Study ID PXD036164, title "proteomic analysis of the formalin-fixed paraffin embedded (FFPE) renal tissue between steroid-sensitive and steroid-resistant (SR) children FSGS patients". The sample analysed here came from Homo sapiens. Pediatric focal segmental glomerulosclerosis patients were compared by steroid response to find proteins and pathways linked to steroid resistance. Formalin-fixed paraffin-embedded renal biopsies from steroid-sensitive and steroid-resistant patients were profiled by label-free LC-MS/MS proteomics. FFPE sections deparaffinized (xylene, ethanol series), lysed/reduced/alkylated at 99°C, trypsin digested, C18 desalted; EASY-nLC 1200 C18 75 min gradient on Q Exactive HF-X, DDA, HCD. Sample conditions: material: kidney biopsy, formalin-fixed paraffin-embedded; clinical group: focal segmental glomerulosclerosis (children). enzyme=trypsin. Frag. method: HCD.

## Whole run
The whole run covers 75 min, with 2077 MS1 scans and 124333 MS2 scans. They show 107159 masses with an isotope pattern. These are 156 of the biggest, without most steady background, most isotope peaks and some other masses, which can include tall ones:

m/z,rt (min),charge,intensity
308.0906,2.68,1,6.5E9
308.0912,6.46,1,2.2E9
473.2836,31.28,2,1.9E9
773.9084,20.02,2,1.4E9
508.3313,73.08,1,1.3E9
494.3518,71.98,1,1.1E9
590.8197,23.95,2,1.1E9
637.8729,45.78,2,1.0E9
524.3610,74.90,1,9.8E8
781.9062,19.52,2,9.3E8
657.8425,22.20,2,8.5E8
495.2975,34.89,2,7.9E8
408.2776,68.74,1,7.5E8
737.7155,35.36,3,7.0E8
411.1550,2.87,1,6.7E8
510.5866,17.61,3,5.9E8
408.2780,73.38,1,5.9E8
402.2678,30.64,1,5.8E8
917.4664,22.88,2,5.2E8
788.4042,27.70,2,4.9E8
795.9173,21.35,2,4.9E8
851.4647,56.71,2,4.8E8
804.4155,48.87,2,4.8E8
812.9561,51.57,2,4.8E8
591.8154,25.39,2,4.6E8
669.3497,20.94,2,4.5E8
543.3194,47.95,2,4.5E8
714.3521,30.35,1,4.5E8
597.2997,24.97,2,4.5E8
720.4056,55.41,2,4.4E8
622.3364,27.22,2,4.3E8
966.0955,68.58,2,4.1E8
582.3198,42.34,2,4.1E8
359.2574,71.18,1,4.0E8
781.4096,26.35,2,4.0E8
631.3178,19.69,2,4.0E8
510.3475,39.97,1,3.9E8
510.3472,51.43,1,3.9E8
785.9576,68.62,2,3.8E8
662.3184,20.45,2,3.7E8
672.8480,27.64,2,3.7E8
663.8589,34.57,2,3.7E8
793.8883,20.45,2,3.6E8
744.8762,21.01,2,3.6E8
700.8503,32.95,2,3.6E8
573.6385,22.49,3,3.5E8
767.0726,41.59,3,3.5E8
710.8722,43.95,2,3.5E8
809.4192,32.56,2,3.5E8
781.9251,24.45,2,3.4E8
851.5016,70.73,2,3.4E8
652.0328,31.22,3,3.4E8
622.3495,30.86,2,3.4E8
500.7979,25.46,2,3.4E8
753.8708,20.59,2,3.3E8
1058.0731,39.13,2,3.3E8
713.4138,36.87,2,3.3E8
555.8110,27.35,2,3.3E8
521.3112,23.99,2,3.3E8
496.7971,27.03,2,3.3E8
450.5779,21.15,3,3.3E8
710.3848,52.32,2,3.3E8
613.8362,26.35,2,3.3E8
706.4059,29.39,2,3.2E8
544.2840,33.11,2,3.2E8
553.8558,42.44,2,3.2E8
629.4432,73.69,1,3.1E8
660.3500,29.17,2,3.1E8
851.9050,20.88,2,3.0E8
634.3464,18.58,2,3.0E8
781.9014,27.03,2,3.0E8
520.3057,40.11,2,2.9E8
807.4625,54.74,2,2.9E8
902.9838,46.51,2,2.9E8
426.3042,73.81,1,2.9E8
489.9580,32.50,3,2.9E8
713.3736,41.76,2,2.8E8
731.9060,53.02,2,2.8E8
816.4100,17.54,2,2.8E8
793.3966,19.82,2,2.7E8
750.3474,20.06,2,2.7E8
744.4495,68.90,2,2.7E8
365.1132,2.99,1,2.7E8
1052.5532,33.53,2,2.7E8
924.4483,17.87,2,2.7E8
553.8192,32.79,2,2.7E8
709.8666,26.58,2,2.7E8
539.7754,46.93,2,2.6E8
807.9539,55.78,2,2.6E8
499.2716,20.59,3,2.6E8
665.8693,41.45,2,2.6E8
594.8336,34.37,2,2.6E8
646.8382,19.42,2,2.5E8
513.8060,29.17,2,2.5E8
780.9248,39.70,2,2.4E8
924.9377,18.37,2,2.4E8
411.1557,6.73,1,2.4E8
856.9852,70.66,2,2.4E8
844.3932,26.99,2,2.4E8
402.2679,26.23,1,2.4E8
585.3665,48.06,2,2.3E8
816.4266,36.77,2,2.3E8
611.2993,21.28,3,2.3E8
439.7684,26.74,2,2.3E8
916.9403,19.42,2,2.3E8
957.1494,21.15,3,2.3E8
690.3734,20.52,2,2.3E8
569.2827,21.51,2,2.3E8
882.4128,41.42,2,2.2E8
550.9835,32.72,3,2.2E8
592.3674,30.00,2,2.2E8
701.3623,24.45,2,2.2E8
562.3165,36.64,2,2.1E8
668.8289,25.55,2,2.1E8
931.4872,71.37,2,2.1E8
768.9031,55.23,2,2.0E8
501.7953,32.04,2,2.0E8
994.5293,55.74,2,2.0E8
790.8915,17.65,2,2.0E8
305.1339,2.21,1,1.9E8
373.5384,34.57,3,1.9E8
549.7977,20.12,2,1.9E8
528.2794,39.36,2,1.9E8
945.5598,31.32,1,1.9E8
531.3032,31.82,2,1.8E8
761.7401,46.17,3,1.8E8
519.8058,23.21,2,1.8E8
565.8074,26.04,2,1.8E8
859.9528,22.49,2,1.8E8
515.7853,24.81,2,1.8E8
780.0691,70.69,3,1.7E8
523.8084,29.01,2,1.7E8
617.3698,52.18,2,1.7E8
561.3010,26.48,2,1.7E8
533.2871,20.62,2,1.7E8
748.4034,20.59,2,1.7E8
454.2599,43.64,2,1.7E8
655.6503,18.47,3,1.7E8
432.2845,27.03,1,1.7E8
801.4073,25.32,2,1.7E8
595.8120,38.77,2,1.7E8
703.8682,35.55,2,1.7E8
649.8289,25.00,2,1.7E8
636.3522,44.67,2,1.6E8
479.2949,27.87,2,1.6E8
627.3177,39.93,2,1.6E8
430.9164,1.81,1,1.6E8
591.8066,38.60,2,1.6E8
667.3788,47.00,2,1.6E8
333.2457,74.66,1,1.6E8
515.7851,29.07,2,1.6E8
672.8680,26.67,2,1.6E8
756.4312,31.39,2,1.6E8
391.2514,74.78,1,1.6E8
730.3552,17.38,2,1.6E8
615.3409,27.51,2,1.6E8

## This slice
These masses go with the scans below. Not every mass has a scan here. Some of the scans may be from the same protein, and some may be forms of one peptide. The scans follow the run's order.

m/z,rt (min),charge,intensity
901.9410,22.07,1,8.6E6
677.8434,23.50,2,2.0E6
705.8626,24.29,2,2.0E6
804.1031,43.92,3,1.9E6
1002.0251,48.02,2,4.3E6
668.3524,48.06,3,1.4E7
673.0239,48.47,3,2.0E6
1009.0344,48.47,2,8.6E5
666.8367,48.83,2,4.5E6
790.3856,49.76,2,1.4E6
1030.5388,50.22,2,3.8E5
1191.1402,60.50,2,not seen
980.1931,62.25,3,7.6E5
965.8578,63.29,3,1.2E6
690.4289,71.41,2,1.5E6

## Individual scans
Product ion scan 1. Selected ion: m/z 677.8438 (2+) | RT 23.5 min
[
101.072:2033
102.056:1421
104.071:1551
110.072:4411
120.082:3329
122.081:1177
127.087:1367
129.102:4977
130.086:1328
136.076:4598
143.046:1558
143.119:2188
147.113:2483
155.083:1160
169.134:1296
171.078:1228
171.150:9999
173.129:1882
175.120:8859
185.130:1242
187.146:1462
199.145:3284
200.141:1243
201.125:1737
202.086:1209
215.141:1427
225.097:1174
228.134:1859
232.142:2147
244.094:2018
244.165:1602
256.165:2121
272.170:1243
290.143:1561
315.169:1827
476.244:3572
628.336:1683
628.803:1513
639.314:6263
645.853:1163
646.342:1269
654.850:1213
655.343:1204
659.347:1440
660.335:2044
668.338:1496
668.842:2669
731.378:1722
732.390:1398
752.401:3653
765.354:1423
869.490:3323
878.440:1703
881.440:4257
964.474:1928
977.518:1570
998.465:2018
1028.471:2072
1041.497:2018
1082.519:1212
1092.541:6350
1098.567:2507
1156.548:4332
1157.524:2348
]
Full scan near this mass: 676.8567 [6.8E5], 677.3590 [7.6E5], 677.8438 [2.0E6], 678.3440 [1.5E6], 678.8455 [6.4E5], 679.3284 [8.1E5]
Possible identities:
  VVGAM(ox)Q(deam)LYSVDR (0.99)
Source protein: Clathrin heavy chain 1 (CLTC, Q00610) (or a close relative)
Assignments: imm Y 136.08 | a2 171.15 | y1 175.12 | b2 199.15 | int VGA 228.13 | b3 256.17 | y2 290.14 | y4 476.24 | y5 639.31 | precursor-H2O(2+) 668.84 | y6 752.40 | y7 881.44 | y8-CH4SO 964.47 | y8 1028.47 | y10-CH4SO 1092.54 | y10 1156.55

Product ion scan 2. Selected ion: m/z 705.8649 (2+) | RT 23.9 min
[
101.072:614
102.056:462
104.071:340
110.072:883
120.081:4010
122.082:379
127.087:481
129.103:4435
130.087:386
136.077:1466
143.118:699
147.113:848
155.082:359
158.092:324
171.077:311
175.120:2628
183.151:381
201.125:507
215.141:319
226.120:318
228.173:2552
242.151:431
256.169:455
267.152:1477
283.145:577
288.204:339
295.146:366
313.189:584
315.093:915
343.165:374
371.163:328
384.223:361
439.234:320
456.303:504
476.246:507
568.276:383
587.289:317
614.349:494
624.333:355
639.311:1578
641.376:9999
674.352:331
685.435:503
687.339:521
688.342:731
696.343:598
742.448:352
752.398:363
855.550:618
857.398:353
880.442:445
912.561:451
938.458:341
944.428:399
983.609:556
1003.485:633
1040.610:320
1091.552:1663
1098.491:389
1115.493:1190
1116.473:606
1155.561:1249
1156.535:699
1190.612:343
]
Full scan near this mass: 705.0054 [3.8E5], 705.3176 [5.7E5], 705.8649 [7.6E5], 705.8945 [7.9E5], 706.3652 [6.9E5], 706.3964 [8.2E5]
Relative to scan 1, the neutral mass is about 56.04 Da heavier. The peaks in common include that scan's y1, y4, y5 and y6.
Possible identities:
  (cam)-VVGAM(ox)QLYSVDR (0.75)
  something else (0.25)
Source protein: Clathrin heavy chain 1 (CLTC, Q00610) (or a close relative), if the peptide is right
Assignments: imm Q 101.07 | a1 129.10 | imm Y 136.08 | y1-NH3 158.09 | y1 175.12 | a2 228.17 | b2 256.17 | b3 313.19 | b4 384.22 | y4 476.25 | y5 639.31 | y6 752.40 | y7 880.44 | y10-CH4SO 1091.55 | y10 1155.56

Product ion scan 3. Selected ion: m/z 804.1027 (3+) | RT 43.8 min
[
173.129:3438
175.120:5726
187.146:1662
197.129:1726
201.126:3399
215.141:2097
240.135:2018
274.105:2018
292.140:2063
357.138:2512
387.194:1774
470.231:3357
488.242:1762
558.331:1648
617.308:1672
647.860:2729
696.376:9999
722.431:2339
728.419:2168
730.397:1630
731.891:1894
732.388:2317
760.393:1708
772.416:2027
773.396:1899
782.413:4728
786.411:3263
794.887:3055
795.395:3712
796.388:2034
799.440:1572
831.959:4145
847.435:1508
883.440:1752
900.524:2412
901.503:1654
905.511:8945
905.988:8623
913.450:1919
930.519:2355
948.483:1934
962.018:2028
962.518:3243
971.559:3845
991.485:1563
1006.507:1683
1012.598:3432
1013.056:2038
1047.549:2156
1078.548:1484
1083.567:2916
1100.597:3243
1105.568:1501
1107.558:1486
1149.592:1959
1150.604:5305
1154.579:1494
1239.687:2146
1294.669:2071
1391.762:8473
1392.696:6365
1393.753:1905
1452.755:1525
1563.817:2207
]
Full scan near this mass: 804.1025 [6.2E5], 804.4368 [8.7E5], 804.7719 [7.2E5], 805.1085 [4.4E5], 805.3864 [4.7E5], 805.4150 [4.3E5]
Possible identities:
  ISGETIFVTAPH(cam)EATAGIIGVNR (0.85)
  something else (0.15)
Source protein: Clathrin heavy chain 1 (CLTC, Q00610)
Assignments: a2 173.13 | y1 175.12 | b2 201.13 | b3-H2O 240.14 | int SGE 274.11 | int PH(cam) 292.14 | b4 387.19 | b5-H2O 470.23 | b5 488.24 | y5 558.33 | y13(2+) 696.38 | y14(2+) 731.89 | y14(2+) iso1 732.39 | y15-H2O(2+) 773.40 | y15(2+) 782.41 | y16(2+) 831.96 | y9 900.52 | y18(2+) 962.02 | y18(2+) iso1 962.52 | y10 971.56 | y11-NH3 1083.57 | y11 1100.60 | y21(2+) 1105.57 | y12 1294.67 | y13 1391.76 | y15 1563.82

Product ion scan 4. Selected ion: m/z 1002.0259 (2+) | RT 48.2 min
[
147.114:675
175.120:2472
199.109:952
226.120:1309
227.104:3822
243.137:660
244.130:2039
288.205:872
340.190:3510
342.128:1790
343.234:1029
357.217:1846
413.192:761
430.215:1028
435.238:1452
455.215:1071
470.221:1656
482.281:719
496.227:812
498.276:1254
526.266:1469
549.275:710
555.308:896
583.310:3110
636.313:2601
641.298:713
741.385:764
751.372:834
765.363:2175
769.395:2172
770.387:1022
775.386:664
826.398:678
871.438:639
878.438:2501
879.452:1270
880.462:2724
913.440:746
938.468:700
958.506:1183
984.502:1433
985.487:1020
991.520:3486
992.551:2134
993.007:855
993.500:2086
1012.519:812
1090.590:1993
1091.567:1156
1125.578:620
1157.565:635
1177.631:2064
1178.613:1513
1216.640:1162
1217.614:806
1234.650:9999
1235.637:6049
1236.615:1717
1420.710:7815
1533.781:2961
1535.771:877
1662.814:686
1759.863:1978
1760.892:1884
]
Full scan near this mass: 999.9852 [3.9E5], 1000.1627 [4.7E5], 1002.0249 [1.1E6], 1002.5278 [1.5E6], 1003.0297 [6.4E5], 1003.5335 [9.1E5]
Possible identities:
  KDPELWGSVLLESNPYR (0.99)
Source protein: Clathrin heavy chain 1 (CLTC, Q00610)
Assignments: y1 175.12 | b2-H2O 226.12 | b2-NH3 227.10 | b2 244.13 | int PEL 340.19 | int DPE 342.13 | int GSVL 357.22 | y3 435.24 | int DPEL 455.22 | b4 470.22 | int PELW 526.27 | y4 549.28 | b5 583.31 | y5 636.31 | b6-H2O 751.37 | y6 765.36 | b6 769.40 | b7 826.40 | y15-H2O(2+) 871.44 | y7 878.44 | y15(2+) 880.46 | b8 913.44 | y8 991.52 | precursor-H2O(2+) 993.01 | precursor-NH3(2+) 993.50 | b9 1012.52 | y9 1090.59 | b10 1125.58 | y10 1177.63 | y11-H2O 1216.64 | y11-NH3 1217.61 | y11 1234.65 | y12 1420.71 | y13 1533.78

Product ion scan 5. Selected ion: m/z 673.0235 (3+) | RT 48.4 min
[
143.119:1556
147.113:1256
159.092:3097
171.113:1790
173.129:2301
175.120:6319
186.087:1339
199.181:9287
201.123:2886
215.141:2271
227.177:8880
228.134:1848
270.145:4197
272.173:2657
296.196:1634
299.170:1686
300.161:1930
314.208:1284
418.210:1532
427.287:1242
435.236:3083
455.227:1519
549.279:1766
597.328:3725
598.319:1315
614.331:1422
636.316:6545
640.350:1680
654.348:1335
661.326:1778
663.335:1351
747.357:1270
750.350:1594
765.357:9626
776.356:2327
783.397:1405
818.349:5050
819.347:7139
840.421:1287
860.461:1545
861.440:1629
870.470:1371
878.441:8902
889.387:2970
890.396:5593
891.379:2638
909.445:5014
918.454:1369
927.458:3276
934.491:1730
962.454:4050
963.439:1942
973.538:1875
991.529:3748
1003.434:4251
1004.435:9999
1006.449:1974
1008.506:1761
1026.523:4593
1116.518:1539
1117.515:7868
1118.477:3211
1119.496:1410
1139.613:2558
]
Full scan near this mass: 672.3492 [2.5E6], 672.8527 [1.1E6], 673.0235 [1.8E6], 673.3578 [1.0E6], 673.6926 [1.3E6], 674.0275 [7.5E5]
Against scan 4, this peptide measures about 14.01 Da heavier. Shared peaks include scan 4's y1, y3, y4, y5, y6, y7 and y8. Shifted by that mass: scan 4's b5 to 597.33, b6 to 783.40, b7 to 840.42, b8 to 927.46, b9 to 1026.52.
Possible identities:
  K(me)DPELWGSVLLESNPYR (0.80)
  something else (0.20)
Source protein: Clathrin heavy chain 1 (CLTC, Q00610), if the peptide is right
Assignments: imm W 159.09 | y1 175.12 | b5(2+) 299.17 | y3-NH3 418.21 | y3 435.24 | b8-H2O(2+) 455.23 | y4 549.28 | b5 597.33 | y5 636.32 | y6-H2O 747.36 | y6 765.36 | b6 783.40 | b7 840.42 | y7 878.44 | b8-H2O 909.45 | b8 927.46 | y8 991.53 | b9-H2O 1008.51 | b9 1026.52 | b10 1139.61

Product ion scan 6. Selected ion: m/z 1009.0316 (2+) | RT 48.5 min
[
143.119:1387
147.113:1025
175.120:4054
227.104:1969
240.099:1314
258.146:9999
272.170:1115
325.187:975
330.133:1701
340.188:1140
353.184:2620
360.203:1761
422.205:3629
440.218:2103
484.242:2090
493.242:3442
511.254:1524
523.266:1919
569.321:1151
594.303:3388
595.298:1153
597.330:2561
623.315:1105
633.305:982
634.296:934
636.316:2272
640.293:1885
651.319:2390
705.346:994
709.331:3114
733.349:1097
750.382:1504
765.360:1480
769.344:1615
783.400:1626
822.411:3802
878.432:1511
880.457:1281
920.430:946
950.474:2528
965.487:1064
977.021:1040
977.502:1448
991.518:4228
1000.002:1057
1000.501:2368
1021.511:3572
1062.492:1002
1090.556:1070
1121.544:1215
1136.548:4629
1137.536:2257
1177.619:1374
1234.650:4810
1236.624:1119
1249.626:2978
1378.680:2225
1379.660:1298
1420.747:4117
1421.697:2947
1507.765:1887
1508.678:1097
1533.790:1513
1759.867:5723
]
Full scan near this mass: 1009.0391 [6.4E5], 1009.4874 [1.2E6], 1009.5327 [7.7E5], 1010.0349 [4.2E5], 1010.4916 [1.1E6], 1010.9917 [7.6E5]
Compared with scan 4, the neutral mass is about 14.01 Da heavier. The peaks in common include that scan's y5, y6, y7, y8, y10, y11, y13 and y15(2+). Moved by the same mass: scan 4's b2 to 258.15, b4 to 484.24, b5 to 597.33, b6 to 783.40.
Possible identities:
  K(me)DPELWGSVLLESNPYR (0.90)
Source protein: Clathrin heavy chain 1 (CLTC, Q00610)
Assignments: y1 175.12 | int PE 227.10 | b2 258.15 | int PEL 340.19 | b4 484.24 | b5 597.33 | y5 636.32 | y6 765.36 | b6 783.40 | b7-H2O 822.41 | y7 878.43 | y15(2+) 880.46 | y8 991.52 | precursor-H2O(2+) 1000.00 | precursor-NH3(2+) 1000.50 | y10 1177.62 | y11 1234.65 | y12 1420.75 | y13 1533.79 | y15 1759.87

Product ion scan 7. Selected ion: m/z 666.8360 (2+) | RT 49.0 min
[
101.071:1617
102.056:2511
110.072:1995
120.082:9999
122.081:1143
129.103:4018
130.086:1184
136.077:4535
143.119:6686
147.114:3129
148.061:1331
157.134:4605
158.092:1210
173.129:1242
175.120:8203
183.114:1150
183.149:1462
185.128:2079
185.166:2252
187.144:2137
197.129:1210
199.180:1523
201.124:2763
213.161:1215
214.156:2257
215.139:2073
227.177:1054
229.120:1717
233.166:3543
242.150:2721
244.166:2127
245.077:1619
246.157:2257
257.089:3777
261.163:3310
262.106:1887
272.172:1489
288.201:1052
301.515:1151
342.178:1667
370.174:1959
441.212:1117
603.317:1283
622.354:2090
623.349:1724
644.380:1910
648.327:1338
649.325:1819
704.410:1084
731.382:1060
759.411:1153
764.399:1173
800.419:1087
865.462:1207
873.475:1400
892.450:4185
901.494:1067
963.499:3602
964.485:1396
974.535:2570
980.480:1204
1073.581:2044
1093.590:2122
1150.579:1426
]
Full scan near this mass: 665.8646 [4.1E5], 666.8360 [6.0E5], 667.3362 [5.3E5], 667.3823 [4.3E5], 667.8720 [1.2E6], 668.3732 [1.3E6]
Possible identities:
  (fo)-NNLAGAEELFAR (0.90)
Source protein: Clathrin heavy chain 1 (CLTC, Q00610)
Assignments: imm E 102.06 | imm F 120.08 | y1-NH3 158.09 | y1 175.12 | int LAG 242.15 | y2 246.16 | b2 257.09 | a3 342.18 | b3 370.17 | b4 441.21 | y6 764.40 | y8 892.45 | y9 963.50

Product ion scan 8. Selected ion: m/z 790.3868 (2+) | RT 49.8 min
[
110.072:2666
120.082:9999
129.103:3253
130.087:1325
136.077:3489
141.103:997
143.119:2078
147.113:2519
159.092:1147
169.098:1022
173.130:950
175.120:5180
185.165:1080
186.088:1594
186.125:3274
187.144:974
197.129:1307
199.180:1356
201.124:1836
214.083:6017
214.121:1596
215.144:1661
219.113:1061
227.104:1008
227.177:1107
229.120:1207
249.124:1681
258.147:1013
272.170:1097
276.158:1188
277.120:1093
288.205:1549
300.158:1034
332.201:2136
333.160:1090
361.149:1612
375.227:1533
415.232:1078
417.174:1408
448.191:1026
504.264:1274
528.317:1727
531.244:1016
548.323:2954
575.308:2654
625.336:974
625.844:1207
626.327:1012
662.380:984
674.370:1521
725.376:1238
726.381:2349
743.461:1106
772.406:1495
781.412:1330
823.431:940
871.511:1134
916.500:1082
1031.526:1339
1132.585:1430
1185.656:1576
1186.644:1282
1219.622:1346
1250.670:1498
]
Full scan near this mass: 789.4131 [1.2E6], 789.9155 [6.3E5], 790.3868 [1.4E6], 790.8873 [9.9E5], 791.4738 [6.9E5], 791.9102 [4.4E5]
Possible identities:
  (fo)-GQFSTDELVAEVEK (0.90)
Source protein: Clathrin heavy chain 1 (CLTC, Q00610) (or a close relative)
Assignments: imm F 120.08 | y1-H2O 129.10 | y1-NH3 130.09 | y1 147.11 | a2 186.09 | b2 214.08 | y2-H2O 258.15 | y2 276.16 | int VAE 300.16 | a3 333.16 | b3 361.15 | y3 375.23 | b4 448.19 | y4 504.26 | y5 575.31 | y6 674.37 | y8 916.50 | y9 1031.53 | y10 1132.59 | y11 1219.62

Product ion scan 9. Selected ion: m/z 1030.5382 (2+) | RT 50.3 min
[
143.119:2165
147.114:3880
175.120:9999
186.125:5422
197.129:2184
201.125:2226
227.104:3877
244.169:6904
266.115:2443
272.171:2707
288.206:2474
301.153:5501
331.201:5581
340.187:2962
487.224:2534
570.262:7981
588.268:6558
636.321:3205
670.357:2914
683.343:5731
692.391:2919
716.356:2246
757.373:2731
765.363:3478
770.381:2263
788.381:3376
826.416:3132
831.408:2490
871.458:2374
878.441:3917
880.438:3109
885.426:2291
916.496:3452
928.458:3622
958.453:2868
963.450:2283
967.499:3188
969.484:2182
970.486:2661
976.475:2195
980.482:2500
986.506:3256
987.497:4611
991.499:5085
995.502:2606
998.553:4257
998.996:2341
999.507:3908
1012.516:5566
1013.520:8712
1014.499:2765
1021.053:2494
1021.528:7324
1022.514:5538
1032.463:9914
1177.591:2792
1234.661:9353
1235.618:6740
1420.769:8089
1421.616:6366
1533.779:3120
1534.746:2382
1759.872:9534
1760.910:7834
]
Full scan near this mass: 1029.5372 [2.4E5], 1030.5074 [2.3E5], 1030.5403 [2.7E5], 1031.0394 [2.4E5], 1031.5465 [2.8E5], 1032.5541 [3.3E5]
Relative to scan 4, the neutral mass is about 57.02 Da heavier. The peaks in common include scan 4's y1, y5, y6, y7, y11 and y13. Moved by the same mass: scan 4's b2 to 301.15, b6 to 826.42, b8 to 970.49.
Possible identities:
  K(cam)DPELWGSVLLESNPYR (0.70)
  KD(cam)PELWGSVLLESNPYR (0.10)
  (cam)-KDPELWGSVLLESNPYR (0.05)
  something else (0.15)
Too few site-determining ions to place the modification firmly.
Source protein: Clathrin heavy chain 1 (CLTC, Q00610)
Assignments (best match): y1 175.12 | b2 301.15 | int PEL 340.19 | y5 636.32 | y6 765.36 | b6 826.42 | y15-H2O(2+) 871.46 | y7 878.44 | y15(2+) 880.44 | b8 970.49 | precursor-H2O(2+) 1021.53 | y11 1234.66 | y13 1533.78 | y15 1759.87

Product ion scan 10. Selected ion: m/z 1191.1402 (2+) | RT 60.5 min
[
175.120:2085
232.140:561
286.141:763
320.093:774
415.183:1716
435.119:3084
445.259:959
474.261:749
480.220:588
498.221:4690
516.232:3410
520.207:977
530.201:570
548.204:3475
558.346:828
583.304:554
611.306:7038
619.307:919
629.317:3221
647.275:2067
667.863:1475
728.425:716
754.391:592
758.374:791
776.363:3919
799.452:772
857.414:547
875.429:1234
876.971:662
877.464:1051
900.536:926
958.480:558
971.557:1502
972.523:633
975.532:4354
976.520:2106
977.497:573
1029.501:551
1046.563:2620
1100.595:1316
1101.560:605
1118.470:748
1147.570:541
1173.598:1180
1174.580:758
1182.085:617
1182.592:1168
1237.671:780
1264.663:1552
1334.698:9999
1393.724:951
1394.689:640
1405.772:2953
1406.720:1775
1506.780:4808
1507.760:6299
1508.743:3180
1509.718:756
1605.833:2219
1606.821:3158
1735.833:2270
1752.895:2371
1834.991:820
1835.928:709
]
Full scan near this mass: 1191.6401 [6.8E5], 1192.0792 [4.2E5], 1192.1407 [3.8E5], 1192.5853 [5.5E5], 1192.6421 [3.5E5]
Against scan 3, the neutral mass is about 29.02 Da lighter. The peaks in common include scan 3's y1, y9, y10 and y11.
Possible identities:
  (fo)-ISGETIFVTAPHEATAGIIGVNR (0.90)
Source protein: Clathrin heavy chain 1 (CLTC, Q00610)
Assignments: y1 175.12 | b3 286.14 | b4 415.18 | y4 445.26 | b5-H2O 498.22 | b5 516.23 | y5 558.35 | b6-H2O 611.31 | b6 629.32 | y13(2+) 667.86 | b7-H2O 758.37 | y17(2+) 876.97 | y9 900.54 | b9-H2O 958.48 | y10 971.56 | y19-NH3(2+) 975.53 | y11 1100.60 | precursor-NH3(2+) 1182.59 | y12 1237.67 | y13 1334.70 | y14 1405.77 | y15 1506.78

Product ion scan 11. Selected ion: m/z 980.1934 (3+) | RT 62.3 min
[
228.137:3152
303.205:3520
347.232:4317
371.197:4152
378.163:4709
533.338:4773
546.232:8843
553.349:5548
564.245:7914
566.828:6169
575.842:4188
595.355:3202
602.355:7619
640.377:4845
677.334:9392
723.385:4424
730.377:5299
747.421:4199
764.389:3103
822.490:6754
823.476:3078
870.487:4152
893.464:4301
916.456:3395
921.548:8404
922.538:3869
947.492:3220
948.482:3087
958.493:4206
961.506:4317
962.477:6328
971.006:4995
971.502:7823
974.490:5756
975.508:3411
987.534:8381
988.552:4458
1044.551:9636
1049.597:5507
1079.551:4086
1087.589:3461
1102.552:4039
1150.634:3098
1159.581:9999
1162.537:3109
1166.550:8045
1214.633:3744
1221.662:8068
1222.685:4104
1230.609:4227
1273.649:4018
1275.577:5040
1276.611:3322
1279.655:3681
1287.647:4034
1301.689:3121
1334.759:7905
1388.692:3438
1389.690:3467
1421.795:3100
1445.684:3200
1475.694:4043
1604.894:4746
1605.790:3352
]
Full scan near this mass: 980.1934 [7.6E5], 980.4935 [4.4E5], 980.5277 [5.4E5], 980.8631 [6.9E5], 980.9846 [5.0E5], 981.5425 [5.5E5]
Possible identities:
  RPLIDQVVQTALSETQDPEE(cam)VSVTVK (0.35)
  RPLIDQVVQTALSETQDPE(cam)EVSVTVK (0.30)
  RPLIDQVVQTALSETQD(cam)PEEVSVTVK (0.10)
  something else (0.25)
Too few site-determining ions to place the modification firmly.
Source protein: Clathrin heavy chain 1 (CLTC, Q00610), if the peptide is right
Assignments (best match): y3 347.23 | y5 533.34 | b10-H2O(2+) 566.83 | b10(2+) 575.84 | b5 595.36 | b11-H2O(2+) 602.36 | b7 822.49 | b8 921.55 | y8 947.49 | precursor-NH3(3+) 974.49 | b18-H2O(2+) 987.53 | y9 1044.55 | b9 1049.60 | y10 1159.58 | y11 1287.65 | b12 1334.76 | y12 1388.69 | y12 iso1 1389.69 | b13 1421.80

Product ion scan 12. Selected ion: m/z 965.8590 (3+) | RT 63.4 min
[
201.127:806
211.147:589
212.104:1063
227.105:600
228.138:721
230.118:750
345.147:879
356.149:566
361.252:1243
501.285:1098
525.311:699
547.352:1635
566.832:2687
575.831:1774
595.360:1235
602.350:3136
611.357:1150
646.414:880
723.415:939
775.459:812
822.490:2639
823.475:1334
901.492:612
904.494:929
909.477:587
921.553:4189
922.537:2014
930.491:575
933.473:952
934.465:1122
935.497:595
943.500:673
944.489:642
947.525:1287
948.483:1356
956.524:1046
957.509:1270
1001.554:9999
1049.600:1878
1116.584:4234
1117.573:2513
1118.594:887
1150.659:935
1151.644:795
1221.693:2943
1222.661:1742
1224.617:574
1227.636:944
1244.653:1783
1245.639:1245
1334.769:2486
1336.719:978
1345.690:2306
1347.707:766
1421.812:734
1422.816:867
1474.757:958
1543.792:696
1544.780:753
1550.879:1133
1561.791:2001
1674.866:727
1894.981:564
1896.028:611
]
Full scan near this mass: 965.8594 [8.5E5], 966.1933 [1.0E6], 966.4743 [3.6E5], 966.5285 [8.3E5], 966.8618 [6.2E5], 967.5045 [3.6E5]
Possible identities: no peptide assigned

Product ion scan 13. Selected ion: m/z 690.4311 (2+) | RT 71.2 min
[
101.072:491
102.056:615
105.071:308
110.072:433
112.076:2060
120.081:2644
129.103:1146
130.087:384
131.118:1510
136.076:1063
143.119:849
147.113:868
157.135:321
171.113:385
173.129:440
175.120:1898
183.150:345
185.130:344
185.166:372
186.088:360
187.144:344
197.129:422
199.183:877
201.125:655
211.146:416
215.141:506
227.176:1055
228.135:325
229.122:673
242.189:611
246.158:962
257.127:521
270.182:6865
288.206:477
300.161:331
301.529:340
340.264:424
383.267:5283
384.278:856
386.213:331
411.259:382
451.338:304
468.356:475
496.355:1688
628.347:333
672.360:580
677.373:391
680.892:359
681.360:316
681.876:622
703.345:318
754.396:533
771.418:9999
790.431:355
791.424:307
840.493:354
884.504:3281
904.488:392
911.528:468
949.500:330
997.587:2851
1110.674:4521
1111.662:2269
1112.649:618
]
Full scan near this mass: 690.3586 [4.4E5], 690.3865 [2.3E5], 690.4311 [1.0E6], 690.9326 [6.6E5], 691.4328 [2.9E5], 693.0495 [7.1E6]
Possible identities:
  LK(fo)LLLPWLEAR (0.70)
  (fo)-LKLLLPWLEAR (0.20)
Too few site-determining ions to place the modification firmly.
Source protein: Clathrin heavy chain 1 (CLTC, Q00610)
Assignments (best match): imm E 102.06 | y1 175.12 | int LP-CO 183.15 | int LL-CO 199.18 | int LP 211.15 | int LL 227.18 | a2 242.19 | y2 246.16 | b2 270.18 | b3 383.27 | y6(2+) 386.21 | a4 468.36 | b4 496.36 | y6-NH3 754.40 | y6 771.42 | y7 884.50 | y8 997.59 | y9 1110.67

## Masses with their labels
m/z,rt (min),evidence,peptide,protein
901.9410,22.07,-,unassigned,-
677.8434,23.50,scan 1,VVGAM(ox)Q(deam)LYSVDR,CLTC (or a close relative)
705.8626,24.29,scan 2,(cam)-VVGAM(ox)QLYSVDR (uncertain),"CLTC (or a close relative), if the peptide is right"
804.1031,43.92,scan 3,ISGETIFVTAPH(cam)EATAGIIGVNR,CLTC
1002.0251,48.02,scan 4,KDPELWGSVLLESNPYR,CLTC
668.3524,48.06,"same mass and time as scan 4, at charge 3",KDPELWGSVLLESNPYR,CLTC
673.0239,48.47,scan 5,K(me)DPELWGSVLLESNPYR (uncertain),"CLTC, if the peptide is right"
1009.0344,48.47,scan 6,K(me)DPELWGSVLLESNPYR,CLTC
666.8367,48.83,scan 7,(fo)-NNLAGAEELFAR,CLTC
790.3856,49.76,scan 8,(fo)-GQFSTDELVAEVEK,CLTC (or a close relative)
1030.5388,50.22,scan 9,K(cam)DPELWGSVLLESNPYR (site uncertain),CLTC
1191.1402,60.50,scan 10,(fo)-ISGETIFVTAPHEATAGIIGVNR,CLTC
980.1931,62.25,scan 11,RPLIDQVVQTALSETQDPEE(cam)VSVTVK (only a guess),"CLTC, if the peptide is right"
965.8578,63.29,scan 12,unassigned,-
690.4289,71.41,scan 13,LK(fo)LLLPWLEAR (site uncertain),CLTC

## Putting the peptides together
- Scans 1, 3, 4, 6, 7, 8, 9, 10 and 13: 6 peptides of Clathrin heavy chain 1 (CLTC, Q00610). These scans cover residues 177-188, 298-320, 355-366, 838-851, 855-865 and 951-967 of its 1675 residues. 2 of the peptides could also come from a close relative. Scans 2, 5 and 11 may belong here too.